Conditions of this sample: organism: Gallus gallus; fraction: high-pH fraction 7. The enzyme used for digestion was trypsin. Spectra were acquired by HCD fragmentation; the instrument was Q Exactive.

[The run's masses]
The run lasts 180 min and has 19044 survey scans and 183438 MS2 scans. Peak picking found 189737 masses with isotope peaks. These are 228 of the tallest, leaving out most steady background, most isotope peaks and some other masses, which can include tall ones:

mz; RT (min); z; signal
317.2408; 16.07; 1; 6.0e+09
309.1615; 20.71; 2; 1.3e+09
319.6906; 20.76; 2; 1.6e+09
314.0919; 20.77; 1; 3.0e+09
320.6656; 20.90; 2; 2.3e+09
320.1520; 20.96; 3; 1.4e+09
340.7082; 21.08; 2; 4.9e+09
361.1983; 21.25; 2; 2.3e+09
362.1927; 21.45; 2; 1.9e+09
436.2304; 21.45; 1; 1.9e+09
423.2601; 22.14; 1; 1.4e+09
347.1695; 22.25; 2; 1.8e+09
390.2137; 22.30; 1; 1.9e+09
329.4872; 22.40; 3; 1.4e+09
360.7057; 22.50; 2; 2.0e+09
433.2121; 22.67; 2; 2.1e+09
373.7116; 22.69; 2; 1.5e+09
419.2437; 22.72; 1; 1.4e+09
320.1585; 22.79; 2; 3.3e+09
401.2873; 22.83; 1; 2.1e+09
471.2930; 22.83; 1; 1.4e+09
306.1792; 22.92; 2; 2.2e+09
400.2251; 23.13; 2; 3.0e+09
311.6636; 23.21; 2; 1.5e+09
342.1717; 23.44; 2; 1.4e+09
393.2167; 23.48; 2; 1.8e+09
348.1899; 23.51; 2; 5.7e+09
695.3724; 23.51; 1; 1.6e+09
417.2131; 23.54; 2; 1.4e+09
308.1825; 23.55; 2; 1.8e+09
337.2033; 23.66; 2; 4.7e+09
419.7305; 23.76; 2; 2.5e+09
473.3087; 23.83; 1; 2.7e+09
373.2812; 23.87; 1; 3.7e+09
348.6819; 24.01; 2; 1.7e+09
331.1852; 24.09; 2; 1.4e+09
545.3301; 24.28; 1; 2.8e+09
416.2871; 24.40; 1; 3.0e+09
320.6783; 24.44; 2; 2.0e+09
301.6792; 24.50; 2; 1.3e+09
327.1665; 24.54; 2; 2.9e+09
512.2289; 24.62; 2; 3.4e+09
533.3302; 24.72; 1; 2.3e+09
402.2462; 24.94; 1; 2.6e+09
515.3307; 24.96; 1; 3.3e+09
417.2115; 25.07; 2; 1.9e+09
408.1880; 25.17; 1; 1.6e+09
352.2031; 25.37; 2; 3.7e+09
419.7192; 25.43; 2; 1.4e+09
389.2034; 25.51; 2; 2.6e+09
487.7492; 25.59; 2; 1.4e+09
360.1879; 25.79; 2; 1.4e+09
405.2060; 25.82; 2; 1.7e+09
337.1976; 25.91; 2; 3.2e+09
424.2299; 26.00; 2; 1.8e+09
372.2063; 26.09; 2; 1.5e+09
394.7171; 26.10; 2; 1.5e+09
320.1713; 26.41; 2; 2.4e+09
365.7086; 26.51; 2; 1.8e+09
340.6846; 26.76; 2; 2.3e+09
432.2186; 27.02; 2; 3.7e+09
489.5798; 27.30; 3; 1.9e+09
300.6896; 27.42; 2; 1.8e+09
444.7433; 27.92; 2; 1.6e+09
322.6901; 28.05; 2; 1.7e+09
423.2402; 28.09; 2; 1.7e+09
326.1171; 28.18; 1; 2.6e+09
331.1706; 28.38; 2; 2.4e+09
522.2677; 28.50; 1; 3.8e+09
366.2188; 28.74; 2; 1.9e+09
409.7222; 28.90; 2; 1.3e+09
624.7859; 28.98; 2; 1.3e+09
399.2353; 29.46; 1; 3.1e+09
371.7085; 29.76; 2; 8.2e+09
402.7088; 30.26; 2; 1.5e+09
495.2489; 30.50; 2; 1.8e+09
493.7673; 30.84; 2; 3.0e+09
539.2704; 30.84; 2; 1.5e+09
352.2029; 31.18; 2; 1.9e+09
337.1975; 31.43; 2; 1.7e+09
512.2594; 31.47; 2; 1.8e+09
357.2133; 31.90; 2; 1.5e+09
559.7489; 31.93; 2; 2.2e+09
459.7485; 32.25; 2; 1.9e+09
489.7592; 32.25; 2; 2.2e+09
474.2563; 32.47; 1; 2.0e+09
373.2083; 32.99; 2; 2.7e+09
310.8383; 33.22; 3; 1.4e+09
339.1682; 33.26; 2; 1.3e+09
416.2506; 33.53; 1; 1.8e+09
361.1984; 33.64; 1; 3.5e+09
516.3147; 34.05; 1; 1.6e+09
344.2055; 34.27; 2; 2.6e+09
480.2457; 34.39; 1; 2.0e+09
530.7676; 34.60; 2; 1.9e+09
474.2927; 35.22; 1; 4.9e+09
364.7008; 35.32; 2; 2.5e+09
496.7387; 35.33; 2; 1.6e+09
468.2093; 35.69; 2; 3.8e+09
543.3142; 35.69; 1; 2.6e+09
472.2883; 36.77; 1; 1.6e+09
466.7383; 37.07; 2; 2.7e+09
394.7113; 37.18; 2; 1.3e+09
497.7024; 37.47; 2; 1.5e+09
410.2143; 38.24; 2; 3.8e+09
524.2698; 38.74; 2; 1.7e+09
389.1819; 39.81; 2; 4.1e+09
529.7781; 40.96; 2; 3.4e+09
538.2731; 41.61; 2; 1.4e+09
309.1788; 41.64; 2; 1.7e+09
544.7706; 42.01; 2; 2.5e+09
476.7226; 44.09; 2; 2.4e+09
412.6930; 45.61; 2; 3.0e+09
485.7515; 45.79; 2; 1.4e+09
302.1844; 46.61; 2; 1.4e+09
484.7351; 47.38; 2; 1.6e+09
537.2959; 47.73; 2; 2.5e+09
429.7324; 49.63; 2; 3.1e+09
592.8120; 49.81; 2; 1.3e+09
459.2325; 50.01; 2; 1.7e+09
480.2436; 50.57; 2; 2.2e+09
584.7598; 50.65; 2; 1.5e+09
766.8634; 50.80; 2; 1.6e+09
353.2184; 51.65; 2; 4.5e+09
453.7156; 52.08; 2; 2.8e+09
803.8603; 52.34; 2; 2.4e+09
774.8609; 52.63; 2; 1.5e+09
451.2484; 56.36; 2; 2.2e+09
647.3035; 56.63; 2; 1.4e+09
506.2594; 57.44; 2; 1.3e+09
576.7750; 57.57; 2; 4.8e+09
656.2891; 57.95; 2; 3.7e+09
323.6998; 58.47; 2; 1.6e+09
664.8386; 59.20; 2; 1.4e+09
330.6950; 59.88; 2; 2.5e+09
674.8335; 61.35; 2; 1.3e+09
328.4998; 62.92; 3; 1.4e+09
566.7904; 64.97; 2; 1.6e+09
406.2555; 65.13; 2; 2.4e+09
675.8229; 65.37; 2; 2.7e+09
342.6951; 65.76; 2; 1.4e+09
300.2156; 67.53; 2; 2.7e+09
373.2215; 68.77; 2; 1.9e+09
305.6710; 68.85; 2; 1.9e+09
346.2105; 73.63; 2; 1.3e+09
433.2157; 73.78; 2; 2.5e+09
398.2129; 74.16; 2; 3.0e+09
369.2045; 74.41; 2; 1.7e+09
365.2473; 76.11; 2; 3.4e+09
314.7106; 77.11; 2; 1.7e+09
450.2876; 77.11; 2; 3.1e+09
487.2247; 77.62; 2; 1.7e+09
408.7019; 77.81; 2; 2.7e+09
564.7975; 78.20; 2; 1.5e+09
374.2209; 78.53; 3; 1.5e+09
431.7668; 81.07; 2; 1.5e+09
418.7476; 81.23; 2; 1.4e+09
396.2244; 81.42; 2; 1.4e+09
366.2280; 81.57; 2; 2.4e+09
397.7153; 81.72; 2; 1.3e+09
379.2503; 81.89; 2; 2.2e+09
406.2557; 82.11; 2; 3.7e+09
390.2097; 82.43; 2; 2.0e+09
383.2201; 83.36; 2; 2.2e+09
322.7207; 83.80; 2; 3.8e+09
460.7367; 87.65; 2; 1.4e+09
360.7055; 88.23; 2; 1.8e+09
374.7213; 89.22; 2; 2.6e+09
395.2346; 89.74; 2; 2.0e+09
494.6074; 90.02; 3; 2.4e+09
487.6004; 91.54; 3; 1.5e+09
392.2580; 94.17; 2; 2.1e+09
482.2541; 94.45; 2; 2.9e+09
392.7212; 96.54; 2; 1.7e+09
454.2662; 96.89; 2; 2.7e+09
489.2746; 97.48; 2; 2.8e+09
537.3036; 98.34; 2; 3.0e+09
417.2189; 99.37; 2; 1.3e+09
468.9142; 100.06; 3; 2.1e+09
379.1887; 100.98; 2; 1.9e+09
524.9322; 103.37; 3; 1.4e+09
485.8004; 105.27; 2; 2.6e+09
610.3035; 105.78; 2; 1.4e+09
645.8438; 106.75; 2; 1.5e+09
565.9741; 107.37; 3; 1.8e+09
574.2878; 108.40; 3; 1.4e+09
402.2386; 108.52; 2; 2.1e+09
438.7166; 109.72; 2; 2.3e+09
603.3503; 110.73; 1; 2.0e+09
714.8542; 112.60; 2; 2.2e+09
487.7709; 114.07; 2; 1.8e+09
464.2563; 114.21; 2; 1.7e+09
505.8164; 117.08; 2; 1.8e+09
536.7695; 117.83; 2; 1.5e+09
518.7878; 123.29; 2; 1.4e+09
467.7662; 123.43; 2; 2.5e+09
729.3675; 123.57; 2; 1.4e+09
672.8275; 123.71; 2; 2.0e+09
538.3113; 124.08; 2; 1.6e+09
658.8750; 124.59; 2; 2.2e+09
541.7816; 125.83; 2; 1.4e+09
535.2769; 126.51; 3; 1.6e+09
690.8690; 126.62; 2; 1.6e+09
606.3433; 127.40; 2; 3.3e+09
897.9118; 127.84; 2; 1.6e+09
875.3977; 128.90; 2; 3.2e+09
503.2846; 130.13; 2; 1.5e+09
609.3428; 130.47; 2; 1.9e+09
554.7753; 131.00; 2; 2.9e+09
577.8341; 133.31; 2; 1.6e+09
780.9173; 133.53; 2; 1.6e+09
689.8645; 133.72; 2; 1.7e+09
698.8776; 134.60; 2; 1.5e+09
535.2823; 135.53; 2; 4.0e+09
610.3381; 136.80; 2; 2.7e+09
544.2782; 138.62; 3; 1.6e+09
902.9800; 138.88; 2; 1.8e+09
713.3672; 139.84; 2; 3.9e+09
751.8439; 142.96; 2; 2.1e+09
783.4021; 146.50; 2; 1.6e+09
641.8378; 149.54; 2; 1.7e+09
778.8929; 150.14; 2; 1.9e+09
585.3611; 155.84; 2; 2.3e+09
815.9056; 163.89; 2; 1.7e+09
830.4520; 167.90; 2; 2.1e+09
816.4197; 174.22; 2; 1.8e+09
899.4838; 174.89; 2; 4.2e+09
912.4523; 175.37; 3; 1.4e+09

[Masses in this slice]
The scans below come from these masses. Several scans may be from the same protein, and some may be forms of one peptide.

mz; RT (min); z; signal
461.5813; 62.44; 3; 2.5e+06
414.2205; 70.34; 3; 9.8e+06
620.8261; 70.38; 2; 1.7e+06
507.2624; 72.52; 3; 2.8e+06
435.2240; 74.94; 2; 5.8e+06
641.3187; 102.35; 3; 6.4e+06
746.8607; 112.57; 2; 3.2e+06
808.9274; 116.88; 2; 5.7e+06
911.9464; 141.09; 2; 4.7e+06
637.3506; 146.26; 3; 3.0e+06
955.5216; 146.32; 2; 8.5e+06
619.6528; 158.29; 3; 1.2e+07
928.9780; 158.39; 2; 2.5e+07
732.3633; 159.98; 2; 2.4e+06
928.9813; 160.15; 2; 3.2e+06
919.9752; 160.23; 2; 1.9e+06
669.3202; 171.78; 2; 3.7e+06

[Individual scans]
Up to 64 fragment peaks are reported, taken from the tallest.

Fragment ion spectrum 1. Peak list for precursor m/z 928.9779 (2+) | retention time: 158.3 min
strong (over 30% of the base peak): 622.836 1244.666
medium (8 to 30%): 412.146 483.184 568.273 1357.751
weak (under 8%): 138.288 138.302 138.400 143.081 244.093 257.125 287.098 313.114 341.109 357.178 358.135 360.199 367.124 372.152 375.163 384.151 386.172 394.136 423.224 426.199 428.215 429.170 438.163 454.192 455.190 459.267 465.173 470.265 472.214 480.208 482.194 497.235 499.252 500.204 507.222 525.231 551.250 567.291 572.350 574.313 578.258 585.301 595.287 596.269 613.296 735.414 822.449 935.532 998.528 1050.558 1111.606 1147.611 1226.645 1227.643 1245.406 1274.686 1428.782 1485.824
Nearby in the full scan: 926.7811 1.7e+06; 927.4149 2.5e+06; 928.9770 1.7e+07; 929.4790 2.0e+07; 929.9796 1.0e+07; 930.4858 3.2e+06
Peak identities: y11 (1244.666), y11(2+) (622.836), b6-NH3 (483.184), b5-NH3 (412.146), y12 (1357.751), b7-NH3 (596.269), y10 (1147.611), y8 (935.532), a7 (585.301), internal N(+0.98)GAL (357.178), b6 (500.204), y11-NH3 (1227.643), b7 (613.296), y9 (1050.558), internal N(+0.98)GA (244.093), y13 (1428.782), b7-H2O (595.287), y7 (822.449), y4 (459.267), internal ANN(+0.98)G (358.135), y3 (360.199), b6-H2O (482.194), b5 (429.170), b3 (257.125), b2 (143.081), y10(2+) (574.313), y6 (735.414), y5 (572.350), internal NN(+0.98)G (287.098), y14 (1485.824), internal LPPD (423.224), a6 (472.214), y11-H2O (1226.645), b4 (372.152)
Proposed peptide: AANN(+0.98)GALPPDLSYIVNAR
Est. probability: 0.95
Next best: AAN(+0.98)NGALPPDLSYIVNAR 0.05
Protein: Cytochrome c (D0VX26)

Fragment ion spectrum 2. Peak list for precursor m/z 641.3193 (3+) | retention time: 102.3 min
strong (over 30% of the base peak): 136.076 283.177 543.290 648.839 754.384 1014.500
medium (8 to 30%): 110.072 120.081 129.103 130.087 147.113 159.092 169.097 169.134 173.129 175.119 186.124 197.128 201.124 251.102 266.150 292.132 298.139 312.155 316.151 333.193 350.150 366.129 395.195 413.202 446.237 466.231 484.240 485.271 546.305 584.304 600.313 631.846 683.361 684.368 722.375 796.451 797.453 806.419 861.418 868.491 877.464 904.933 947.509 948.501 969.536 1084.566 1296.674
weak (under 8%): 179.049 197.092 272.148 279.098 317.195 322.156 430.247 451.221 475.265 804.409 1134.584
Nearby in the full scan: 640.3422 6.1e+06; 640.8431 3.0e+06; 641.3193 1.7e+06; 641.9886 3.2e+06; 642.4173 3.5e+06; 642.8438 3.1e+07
Peak identities: y9 (1014.500), internal PK(+57.02) (283.177), y11(2+) (648.839), imm(Y) (136.076), y5 (543.290), y7 (754.384), a2 (173.129), y11 (1296.674), y15(2+) (904.933), y12(2+) (722.375), internal SDY (366.129), b2 (201.124), imm(F) (120.081), y10(2+) (600.313), b3 (316.151), y14(2+) (861.418), b3-H2O (298.139), y1 (175.119), internal DY-CO (251.102), y4 (446.237), internal FPK(+57.02) (430.247), internal DY (279.098), y3 (317.195), y5(2+) (272.148)
Proposed peptide: ISDYFPK(+57.02)PYPNPEAAR
Est. probability: 0.55
Next best: LSDYFPK(+57.02)PYPNPEAAR 0.20
Protein: Cytochrome c (D0VX26), if the peptide is right

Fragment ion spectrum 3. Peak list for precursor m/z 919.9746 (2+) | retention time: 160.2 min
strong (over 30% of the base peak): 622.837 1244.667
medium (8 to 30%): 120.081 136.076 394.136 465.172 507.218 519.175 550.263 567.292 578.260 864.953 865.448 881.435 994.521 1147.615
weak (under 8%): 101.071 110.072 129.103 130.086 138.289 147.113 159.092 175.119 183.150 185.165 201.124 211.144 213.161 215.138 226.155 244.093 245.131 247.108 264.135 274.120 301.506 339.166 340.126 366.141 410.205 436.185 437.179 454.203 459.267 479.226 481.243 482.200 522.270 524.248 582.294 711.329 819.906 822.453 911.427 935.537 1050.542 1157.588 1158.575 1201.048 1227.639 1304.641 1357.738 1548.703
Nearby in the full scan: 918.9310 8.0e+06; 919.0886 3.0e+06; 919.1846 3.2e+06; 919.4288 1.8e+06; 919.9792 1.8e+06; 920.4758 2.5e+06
Peak identities: y11 (1244.667), y11(2+) (622.837), y10 (1147.615), b5-NH3 (394.136), b7-NH3 (578.260), b6-NH3 (465.172), imm(Y) (136.076), internal IV (213.161), internal AN(-17.03)NG (340.126), y8 (935.537), y1 (175.119), y7 (822.453), y12 (1357.738), internal LS (201.124), internal IV-CO (185.165), internal LP (211.144), internal LP-CO (183.150), a6 (454.203), y11-NH3 (1227.639), y4 (459.267), b6 (482.200)
Proposed peptide: AAN(-17.03)NGALPPDLSYIVNAR
Est. probability: 0.20
Next best: AANN(-17.03)GALPPDLSYIVNAR 0.20
Protein: Cytochrome c (D0VX26), if the peptide is right

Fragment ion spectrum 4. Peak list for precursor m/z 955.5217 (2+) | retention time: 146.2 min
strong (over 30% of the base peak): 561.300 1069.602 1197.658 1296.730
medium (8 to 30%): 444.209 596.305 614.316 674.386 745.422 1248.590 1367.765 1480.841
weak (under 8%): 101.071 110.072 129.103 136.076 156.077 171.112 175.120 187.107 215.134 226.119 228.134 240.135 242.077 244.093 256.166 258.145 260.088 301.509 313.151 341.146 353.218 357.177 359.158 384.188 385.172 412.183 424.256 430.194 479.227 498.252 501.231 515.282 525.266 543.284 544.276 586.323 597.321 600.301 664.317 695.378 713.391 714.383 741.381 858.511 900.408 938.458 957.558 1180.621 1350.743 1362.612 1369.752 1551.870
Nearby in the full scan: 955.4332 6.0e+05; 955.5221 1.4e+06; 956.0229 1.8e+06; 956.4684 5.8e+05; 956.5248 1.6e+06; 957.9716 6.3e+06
Peak identities: y5 (561.300), y11 (1197.658), y10 (1069.602), y12 (1296.730), y13 (1367.765), y7 (745.422), y6 (674.386), b7 (614.316), y14 (1480.841), b7-H2O (596.305), b6 (543.284), b8 (713.391), b10-NH3 (938.458), b5-H2O (412.183), y1 (175.120), b5 (430.194), b4-H2O (341.146), b6-H2O (525.266), y5-NH3 (544.276), internal SVA (258.145), b8-H2O (695.378), b3 (260.088), internal SVA-H2O (240.135), y13-NH3 (1350.743), a7 (586.323), b4 (359.158), imm(Q) (101.071), a6 (515.282), internal VQ (228.134), y8 (858.511), internal SV (187.107), b3-H2O (242.077), internal ALA (256.166), internal VA (171.112)
Proposed peptide: GDSVALAVQNPIAIPTTSR
Est. probability: 0.99
Protein: non-specific serine/threonine protein kinase (STK16, A0A8V0ZI32)

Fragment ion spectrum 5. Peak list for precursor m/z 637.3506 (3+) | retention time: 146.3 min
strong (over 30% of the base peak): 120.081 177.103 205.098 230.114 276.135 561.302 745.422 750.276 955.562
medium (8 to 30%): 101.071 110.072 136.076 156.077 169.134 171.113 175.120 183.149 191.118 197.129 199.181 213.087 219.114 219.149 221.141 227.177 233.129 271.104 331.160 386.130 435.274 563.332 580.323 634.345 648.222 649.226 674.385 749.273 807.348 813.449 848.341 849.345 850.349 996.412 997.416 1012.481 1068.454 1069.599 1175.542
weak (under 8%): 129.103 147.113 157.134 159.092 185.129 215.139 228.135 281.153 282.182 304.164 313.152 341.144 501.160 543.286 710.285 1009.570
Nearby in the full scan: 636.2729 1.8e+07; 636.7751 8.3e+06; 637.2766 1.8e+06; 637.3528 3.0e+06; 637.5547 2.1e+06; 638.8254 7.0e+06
The same neutral mass as scan 4, at another charge and at about the same time. Shared peaks include scan 4's b6, y1, y5, y6, y7 and y10.
Peak identities: y5 (561.302), y7 (745.422), y9 (955.562), y1 (175.120), y6 (674.385), imm(Q) (101.071), y10 (1069.599), y5(2+) (281.153), b6 (543.286), b4-H2O (341.144)
Proposed peptide: GDSVALAVQNPIAIPTTSR
Est. probability: 0.90
Protein: non-specific serine/threonine protein kinase (STK16, A0A8V0ZI32)

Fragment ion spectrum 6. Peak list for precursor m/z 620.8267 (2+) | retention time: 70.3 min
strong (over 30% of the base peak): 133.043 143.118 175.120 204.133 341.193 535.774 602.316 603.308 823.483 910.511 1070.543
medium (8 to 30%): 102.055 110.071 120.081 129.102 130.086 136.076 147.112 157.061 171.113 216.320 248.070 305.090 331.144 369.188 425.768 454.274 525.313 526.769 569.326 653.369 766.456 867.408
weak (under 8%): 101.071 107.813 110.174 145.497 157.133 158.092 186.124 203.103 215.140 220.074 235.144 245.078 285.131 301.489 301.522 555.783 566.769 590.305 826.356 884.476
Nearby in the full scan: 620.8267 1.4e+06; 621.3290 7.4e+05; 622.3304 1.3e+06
Peak identities: imm(C(cam)) (133.043), a2 (143.118), y9 (910.511), y3 (341.193), y10 (1070.543), y10(2+) (535.774), y8 (823.483), y2 (204.133), imm(H) (110.071), y5 (525.313), b2 (171.113), y1-H2O (129.102), b3 (331.144), y6 (653.369), internal C(+57.02)SG (305.090), y1-NH3 (130.086), y7 (766.456), y1 (147.112), y10-H2O(2+) (526.769), internal C(+57.02)S (248.070), y4 (454.274), imm(Q) (101.071), internal C(+57.02)S-CO (220.074), y2-H2O (186.124)
Proposed peptide: GIC(+57.02)SGLQAIHGK
Est. probability: 0.99
Protein: non-specific serine/threonine protein kinase (STK16, A0A8V0ZI32)

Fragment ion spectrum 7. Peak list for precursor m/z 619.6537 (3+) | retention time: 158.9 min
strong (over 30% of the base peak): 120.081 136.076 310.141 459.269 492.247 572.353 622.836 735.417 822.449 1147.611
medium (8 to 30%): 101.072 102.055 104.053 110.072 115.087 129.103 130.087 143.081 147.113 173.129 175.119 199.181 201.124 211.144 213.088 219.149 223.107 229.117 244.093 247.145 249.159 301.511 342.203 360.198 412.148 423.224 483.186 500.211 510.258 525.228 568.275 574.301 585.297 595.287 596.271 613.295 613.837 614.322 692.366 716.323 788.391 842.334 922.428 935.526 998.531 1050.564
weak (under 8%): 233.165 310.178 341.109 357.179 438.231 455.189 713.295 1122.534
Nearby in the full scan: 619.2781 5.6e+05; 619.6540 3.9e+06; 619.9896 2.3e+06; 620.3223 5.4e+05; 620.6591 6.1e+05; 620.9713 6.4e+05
The same neutral mass as scan 1, in a different charge state. Shared peaks include that scan's y4, y5, y6, y7, y8, y9, y10 and y11(2+).
Peak identities: imm(Y) (136.076), y11(2+) (622.836), y4 (459.269), y5 (572.353), y6 (735.417), y7 (822.449), internal PPD (310.141), y10 (1147.611), b7-NH3 (596.271), y3 (360.198), b7 (613.295), internal LS (201.124), internal DL (229.117), y1 (175.119), internal PPDLS (510.258), internal LPPD (423.224), b6-NH3 (483.186), y9 (1050.564), internal PD (213.088), y8 (935.526), y11-H2O(2+) (613.837), y11-NH3(2+) (614.322), b2 (143.081), internal N(+0.98)GA (244.093), b5-NH3 (412.148), a7 (585.297), a2 (115.087), b6 (500.211), b7-H2O (595.287), internal LP (211.144), b10 (922.428), internal LS-CO (173.129), internal N(+0.98)GAL (357.179), b12 (1122.534)
Proposed peptide: AANN(+0.98)GALPPDLSYIVNAR
Est. probability: 0.60
Next best: AAN(+0.98)NGALPPDLSYIVNAR 0.35
Protein: Cytochrome c (D0VX26)

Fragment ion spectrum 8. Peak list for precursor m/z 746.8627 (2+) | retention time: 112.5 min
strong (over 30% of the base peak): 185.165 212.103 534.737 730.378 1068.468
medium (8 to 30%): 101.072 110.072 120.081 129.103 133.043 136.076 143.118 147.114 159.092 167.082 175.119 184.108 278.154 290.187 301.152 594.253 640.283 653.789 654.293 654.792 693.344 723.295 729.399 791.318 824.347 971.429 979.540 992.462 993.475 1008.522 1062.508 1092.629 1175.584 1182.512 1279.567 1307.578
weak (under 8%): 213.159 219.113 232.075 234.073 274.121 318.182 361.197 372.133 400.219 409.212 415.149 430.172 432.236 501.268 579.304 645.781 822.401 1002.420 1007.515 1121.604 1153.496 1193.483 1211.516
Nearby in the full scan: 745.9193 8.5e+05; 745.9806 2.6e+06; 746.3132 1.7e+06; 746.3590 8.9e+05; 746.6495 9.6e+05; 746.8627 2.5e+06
Peak identities: nothing assigned
Proposed peptide: unidentified

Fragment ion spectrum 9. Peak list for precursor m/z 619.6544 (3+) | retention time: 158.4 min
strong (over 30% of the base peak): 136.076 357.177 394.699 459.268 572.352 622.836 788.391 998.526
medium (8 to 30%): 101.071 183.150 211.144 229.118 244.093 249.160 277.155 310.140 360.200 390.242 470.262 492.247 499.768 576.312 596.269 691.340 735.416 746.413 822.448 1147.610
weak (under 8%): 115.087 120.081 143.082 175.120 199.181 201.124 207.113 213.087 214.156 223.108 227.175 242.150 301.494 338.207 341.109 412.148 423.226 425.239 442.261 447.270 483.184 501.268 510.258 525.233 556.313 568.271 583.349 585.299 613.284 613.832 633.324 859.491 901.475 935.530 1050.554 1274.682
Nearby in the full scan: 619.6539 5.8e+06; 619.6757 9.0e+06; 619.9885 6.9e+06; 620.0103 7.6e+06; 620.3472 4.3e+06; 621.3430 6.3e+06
Same neutral mass as scan 1, at another charge and at about the same time. The peaks in common include scan 1's y4, y5, y6, y7, y8, y9, y10 and y11(2+).
Peak identities: imm(Y) (136.076), internal N(+0.98)GAL (357.177), y4 (459.268), y11(2+) (622.836), y5 (572.352), y7 (822.448), y6 (735.416), internal PPD (310.140), internal N(+0.98)GA (244.093), b7-NH3 (596.269), y10 (1147.610), y3 (360.200), internal LPPD (423.226), internal PPDLS (510.258), y8 (935.530), b6-NH3 (483.184), y1 (175.120), y9 (1050.554), b5-NH3 (412.148), b2 (143.082), y11-H2O(2+) (613.832), internal GAL (242.150), a2 (115.087)
Proposed peptide: AANN(+0.98)GALPPDLSYIVNAR
Est. probability: 0.65
Next best: AAN(+0.98)NGALPPDLSYIVNAR 0.35
Protein: Cytochrome c (D0VX26)

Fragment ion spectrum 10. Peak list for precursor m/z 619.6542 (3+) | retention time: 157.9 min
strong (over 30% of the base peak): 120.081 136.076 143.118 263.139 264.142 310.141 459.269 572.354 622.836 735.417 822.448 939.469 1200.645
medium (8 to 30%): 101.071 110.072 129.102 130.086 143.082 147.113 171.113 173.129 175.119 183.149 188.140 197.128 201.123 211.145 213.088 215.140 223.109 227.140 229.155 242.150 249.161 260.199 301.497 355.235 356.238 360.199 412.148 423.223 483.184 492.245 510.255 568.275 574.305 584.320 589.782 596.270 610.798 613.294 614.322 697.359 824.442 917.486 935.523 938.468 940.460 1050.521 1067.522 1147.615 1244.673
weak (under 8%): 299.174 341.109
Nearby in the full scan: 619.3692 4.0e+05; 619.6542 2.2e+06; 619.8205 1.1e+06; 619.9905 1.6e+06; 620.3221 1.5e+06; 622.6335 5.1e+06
The same neutral mass as scan 1, in a different charge state and at about the same time. Recurring here: that scan's y4, y5, y6, y7, y10, y10(2+), y11 and y11(2+).
Peak identities: imm(Y) (136.076), y4 (459.269), y5 (572.354), y11(2+) (622.836), y6 (735.417), y7 (822.448), internal PPD (310.141), y10 (1147.615), b7-NH3 (596.270), internal GAL (242.150), y1 (175.119), internal PPDLS (510.255), b7 (613.294), y3 (360.199), internal LPPD (423.223), b2 (143.082), b6-NH3 (483.184), y10(2+) (574.305), y11-NH3(2+) (614.322), y11 (1244.673), b5-NH3 (412.148)
Proposed peptide: AANN(+0.98)GALPPDLSYIVNAR
Est. probability: 0.60
Next best: AAN(+0.98)NGALPPDLSYIVNAR 0.35
Protein: Cytochrome c (D0VX26)

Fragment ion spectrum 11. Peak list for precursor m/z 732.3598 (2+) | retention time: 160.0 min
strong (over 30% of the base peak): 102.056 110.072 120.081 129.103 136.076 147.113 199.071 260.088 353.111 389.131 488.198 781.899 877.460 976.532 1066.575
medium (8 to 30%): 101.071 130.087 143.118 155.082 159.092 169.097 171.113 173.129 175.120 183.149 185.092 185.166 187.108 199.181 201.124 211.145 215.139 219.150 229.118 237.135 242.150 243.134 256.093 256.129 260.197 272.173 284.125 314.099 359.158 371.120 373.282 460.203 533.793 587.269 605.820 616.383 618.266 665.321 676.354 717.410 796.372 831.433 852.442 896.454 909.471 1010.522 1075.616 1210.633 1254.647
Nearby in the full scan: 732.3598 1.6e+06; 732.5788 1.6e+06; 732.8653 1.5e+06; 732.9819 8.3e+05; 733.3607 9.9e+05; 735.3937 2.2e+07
Peak identities: y8 (976.532), internal SGD (260.088), y7 (877.460), b4 (389.131), y1 (147.113), b5 (488.198), y1-H2O (129.103), a1 (102.056), b2-H2O (199.071), y1-NH3 (130.087), b4-H2O (371.120), y2 (260.197), y3 (373.282), b6 (587.269), b3-H2O (256.093), y5 (616.383), internal SGDV (359.158), imm(W) (159.092), a5 (460.203)
Proposed peptide: (+42.01)-SSGDVVC(+57.02)TGWLIK
Est. probability: 0.90
Protein: GRB2 associated binding protein 3 (GAB3, A0A8V0YU15)

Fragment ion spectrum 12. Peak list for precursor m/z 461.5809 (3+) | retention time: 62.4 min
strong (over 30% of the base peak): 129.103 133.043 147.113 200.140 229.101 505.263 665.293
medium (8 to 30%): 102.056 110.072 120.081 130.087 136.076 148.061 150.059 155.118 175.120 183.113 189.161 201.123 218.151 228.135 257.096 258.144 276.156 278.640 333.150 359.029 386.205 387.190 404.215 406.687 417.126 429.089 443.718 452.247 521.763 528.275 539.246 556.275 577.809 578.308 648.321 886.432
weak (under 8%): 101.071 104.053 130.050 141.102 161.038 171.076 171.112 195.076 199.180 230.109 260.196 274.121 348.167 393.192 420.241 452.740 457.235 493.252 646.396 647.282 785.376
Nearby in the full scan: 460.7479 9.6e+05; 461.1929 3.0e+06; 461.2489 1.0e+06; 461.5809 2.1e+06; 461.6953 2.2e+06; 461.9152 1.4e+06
Peak identities: a2 (200.140), y1-H2O (129.103), y1 (147.113), imm(H) (110.072), y1-NH3 (130.087), y10(2+) (521.763), y2 (218.151), b2 (228.135), y11(2+) (578.308), internal GVT (258.144), y8(2+) (443.718), imm(E) (102.056), y8 (886.432), y6 (648.321), y2-NH3 (201.123), y9(2+) (493.252), y7(2+) (393.192), y7 (785.376)
Proposed peptide: NLIGVTHTEAEAK
Est. probability: 0.99
Protein: Cytochrome c (D0VX26)

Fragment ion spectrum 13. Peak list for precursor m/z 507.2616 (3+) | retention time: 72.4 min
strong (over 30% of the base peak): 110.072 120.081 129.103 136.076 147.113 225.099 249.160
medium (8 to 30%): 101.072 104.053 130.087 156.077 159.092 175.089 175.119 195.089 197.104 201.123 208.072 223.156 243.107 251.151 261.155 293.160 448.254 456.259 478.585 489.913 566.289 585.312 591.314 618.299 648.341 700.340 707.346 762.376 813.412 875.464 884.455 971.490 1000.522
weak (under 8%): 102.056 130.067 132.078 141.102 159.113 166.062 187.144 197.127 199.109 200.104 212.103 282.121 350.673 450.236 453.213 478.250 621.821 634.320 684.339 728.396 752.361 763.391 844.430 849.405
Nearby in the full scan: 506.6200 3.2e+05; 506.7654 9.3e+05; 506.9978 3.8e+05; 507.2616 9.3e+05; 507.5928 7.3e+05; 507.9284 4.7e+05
Peak identities: imm(H) (110.072), b2 (225.099), y1 (175.119), y6 (700.340), y5 (585.312), y13(2+) (648.341), y9 (971.490), y4 (448.254), y7 (813.412), a2 (197.104), y5(2+) (293.160), y8 (884.455), y11(2+) (591.314), b7-H2O (618.299), b8 (707.346), internal LDHS (453.213), internal GGP (212.103), b3 (282.121), y14(3+) (478.250), y6(2+) (350.673)
Proposed peptide: SHGGPLSALDHSSVR
Est. probability: 0.90
Protein: Cytochrome c (D0VX26)

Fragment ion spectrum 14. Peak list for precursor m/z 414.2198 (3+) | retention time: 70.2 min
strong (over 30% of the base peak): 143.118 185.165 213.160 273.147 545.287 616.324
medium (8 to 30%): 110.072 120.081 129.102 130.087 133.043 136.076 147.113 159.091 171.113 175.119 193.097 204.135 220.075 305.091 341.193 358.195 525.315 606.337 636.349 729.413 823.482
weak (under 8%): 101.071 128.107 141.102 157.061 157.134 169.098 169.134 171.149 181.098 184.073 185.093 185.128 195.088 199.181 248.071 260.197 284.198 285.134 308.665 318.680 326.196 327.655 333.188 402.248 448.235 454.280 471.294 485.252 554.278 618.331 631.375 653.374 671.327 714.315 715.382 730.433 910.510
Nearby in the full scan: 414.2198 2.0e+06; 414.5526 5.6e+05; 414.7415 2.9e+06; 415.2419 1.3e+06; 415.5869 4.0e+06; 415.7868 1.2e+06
The same neutral mass as scan 6, at another charge and at about the same time. Shared peaks include scan 6's y1, y2, y3, y4, y5, y6, y8 and y9.
Peak identities: a2 (143.118), y3 (341.193), imm(H) (110.072), imm(C(cam)) (133.043), y1-H2O (129.102), y5 (525.315), y2 (204.135), y1 (147.113), y6-NH3 (636.349), y8 (823.482), internal C(+57.02)SG (305.091), b2 (171.113), y1-NH3 (130.087), y6 (653.374), y4 (454.280), y9 (910.510), imm(Q) (101.071), y6-NH3(2+) (318.680)
Proposed peptide: GIC(+57.02)SGLQAIHGK
Est. probability: 0.99
Protein: non-specific serine/threonine protein kinase (STK16, A0A8V0ZI32)

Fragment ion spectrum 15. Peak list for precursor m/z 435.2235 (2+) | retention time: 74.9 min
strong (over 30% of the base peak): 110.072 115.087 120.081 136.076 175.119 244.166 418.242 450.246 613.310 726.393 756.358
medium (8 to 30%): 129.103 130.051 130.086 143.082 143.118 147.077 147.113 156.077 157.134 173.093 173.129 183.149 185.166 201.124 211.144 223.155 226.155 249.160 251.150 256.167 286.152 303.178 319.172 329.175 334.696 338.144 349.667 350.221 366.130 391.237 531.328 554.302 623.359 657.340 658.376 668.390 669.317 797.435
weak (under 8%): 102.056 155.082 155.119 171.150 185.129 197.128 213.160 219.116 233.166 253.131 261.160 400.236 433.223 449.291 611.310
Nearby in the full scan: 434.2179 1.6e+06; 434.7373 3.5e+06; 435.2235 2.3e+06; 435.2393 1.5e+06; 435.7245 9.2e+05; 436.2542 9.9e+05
Peak identities: y2 (244.166), imm(Y) (136.076), imm(F) (120.081), y6 (756.358), y1-H2O (129.103), y1 (147.113), a2 (173.129), internal SDY (366.130), y1-NH3 (130.086), y3 (391.237), y2-H2O (226.155), y4 (554.302), b2 (201.124)
Proposed peptide: ISDYFPK
Est. probability: 0.75
Next best: LSDYFPK 0.25
Protein: Cytochrome c (D0VX26)

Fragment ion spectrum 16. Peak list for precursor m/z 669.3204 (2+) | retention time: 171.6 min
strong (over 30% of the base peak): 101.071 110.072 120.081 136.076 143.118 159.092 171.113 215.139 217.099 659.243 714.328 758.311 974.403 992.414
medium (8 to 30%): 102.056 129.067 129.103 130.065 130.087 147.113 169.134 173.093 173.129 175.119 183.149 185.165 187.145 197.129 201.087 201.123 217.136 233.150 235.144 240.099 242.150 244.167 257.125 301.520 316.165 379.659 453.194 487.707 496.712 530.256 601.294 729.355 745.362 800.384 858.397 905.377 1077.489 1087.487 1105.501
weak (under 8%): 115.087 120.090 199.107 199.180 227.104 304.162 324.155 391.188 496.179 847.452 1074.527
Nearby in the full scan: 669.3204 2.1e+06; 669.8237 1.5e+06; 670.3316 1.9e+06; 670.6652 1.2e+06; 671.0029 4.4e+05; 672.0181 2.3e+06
Peak identities: b7 (758.311), imm(F) (120.081), b9-H2O (974.403), b6 (659.243), imm(Y) (136.076), imm(H) (110.072), b9 (992.414), y2-H2O (215.139), b10 (1105.501), b10-H2O (1087.487), b8 (905.377), b9-H2O(2+) (487.707), y2 (233.150), internal SL (201.123), y1-H2O (102.056), b7(2+) (379.659), internal SL-CO (173.129), b8(2+) (453.194), b9(2+) (496.712), b5 (496.179)
Proposed peptide: HGGEDYVFSLLT
Est. probability: 0.99
Protein: Cytochrome c (D0VX26)

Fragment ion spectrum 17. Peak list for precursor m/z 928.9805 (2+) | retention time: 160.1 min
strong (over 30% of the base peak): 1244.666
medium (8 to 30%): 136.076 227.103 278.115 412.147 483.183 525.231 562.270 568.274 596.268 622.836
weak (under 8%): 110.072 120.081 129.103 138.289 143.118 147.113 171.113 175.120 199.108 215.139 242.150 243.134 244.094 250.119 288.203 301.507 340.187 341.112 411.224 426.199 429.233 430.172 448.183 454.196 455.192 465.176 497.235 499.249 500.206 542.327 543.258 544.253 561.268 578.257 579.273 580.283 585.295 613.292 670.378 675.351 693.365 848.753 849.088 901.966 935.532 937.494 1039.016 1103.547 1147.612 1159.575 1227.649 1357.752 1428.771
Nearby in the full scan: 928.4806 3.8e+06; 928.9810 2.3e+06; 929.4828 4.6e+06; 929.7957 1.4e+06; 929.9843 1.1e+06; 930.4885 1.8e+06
Peak identities: y11 (1244.666), y11(2+) (622.836), b6-NH3 (483.183), b7-NH3 (596.268), imm(Y) (136.076), b5-NH3 (412.147), y12 (1357.752), y10 (1147.612), y8 (935.532), y1 (175.120), y12-H2O(2+) (670.378), y11-NH3 (1227.649), a7 (585.295), b6 (500.206), internal GAL (242.150), internal N(+0.98)GA (244.094), y13 (1428.771), b7 (613.292)
Proposed peptide: AANN(+0.98)GALPPDLSYIVNAR
Est. probability: 0.45
Next best: AAN(+0.98)NGALPPDLSYIVNAR 0.35
Protein: Cytochrome c (D0VX26)

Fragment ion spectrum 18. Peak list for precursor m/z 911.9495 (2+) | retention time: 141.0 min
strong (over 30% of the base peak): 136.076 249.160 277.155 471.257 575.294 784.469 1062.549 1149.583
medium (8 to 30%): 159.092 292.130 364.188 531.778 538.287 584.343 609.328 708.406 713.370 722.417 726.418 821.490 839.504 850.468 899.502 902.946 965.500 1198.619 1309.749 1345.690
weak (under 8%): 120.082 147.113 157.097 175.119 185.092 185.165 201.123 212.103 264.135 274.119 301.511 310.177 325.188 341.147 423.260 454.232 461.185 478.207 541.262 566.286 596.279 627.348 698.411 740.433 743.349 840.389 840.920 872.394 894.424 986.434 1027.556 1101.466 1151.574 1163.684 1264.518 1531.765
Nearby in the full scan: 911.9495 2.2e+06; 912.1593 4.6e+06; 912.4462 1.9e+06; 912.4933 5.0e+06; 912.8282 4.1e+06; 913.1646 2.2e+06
Peak identities: imm(Y) (136.076), y7 (784.469), y11 (1198.619), parent-H2O(2+) (902.946), imm(W) (159.092), y12 (1345.690), b2 (292.130), y8 (899.502), b3-NH3 (461.185), y13 (1531.765), a2 (264.135), b3 (478.207), y1 (175.119), imm(F) (120.082), internal QDP (341.147), y9 (1027.556), b2-H2O (274.119)
Proposed peptide: QYWFGNQDPVNTVVR
Est. probability: 0.99
Protein: Zinc finger FYVE domain-containing protein 1 (ZFYVE1, A0A8V0ZGY1)

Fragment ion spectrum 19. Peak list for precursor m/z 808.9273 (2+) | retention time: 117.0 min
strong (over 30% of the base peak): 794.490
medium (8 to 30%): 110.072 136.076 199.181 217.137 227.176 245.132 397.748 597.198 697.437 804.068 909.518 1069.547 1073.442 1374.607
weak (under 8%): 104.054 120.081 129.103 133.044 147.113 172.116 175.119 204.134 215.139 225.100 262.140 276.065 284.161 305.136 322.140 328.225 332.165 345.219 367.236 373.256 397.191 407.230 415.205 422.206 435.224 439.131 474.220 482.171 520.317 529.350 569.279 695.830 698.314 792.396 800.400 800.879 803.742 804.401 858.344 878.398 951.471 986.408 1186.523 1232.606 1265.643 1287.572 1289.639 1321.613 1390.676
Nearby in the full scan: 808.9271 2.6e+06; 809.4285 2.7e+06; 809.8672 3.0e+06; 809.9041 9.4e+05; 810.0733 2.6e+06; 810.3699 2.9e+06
Peak identities: y8 (794.490), y10 (1069.547), a2 (199.181), b2 (227.176), imm(Y) (136.076), y9 (909.518), y8(2+) (397.748), y7 (697.437), y13 (1390.676), y12 (1289.639), internal TGY (322.140), y1 (175.119), y3 (373.256), y11 (1232.606), internal C(+57.02)D (276.065), y5 (529.350), internal LTGY (435.224), b3 (328.225), imm(C(cam)) (133.044), internal YC(+57.02)D (439.131), internal TGYC(+57.02) (482.171), internal LT (215.139), b4-H2O (367.236)
Proposed peptide: LLTGYC(+57.02)DPPAGVVVR
Est. probability: 0.99
Protein: Cytochrome c (D0VX26)

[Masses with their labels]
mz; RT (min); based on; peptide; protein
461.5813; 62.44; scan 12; NLIGVTHTEAEAK; Cytochrome c (D0VX26)
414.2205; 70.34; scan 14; GIC(+57.02)SGLQAIHGK; STK16
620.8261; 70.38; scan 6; GIC(+57.02)SGLQAIHGK; STK16
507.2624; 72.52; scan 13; SHGGPLSALDHSSVR; Cytochrome c (D0VX26)
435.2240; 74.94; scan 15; ISDYFPK (I or L uncertain); Cytochrome c (D0VX26)
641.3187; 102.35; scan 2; ISDYFPK(+57.02)PYPNPEAAR (uncertain); Cytochrome c (D0VX26), if the peptide is right
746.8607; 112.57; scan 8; unlabelled; -
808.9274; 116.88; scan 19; LLTGYC(+57.02)DPPAGVVVR; Cytochrome c (D0VX26)
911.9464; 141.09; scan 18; QYWFGNQDPVNTVVR; ZFYVE1
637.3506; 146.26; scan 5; GDSVALAVQNPIAIPTTSR; STK16
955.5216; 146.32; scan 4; GDSVALAVQNPIAIPTTSR; STK16
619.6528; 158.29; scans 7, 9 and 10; AANN(+0.98)GALPPDLSYIVNAR (site uncertain); Cytochrome c (D0VX26)
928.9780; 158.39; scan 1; AANN(+0.98)GALPPDLSYIVNAR (site uncertain); Cytochrome c (D0VX26)
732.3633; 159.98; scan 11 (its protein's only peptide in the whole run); (+42.01)-SSGDVVC(+57.02)TGWLIK; GAB3 (rests on one peptide)
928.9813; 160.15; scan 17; AANN(+0.98)GALPPDLSYIVNAR (site uncertain); Cytochrome c (D0VX26)
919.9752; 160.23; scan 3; AAN(-17.03)NGALPPDLSYIVNAR (only a guess); Cytochrome c (D0VX26), if the peptide is right
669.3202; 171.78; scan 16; HGGEDYVFSLLT; Cytochrome c (D0VX26)

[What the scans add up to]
- Scans 1, 7, 9, 10, 12, 13, 15, 16, 17 and 19: 6 peptides of Cytochrome c (D0VX26). These scans cover residues 13-27, 50-62, 87-93 and 103-144 of its 241 residues. Scans 2 and 3 may belong here too.
- Scans 4, 5, 6 and 14: 2 peptides of non-specific serine/threonine protein kinase (STK16, A0A8V0ZI32). These scans cover residues 131-142 and 242-260 of its 326 residues.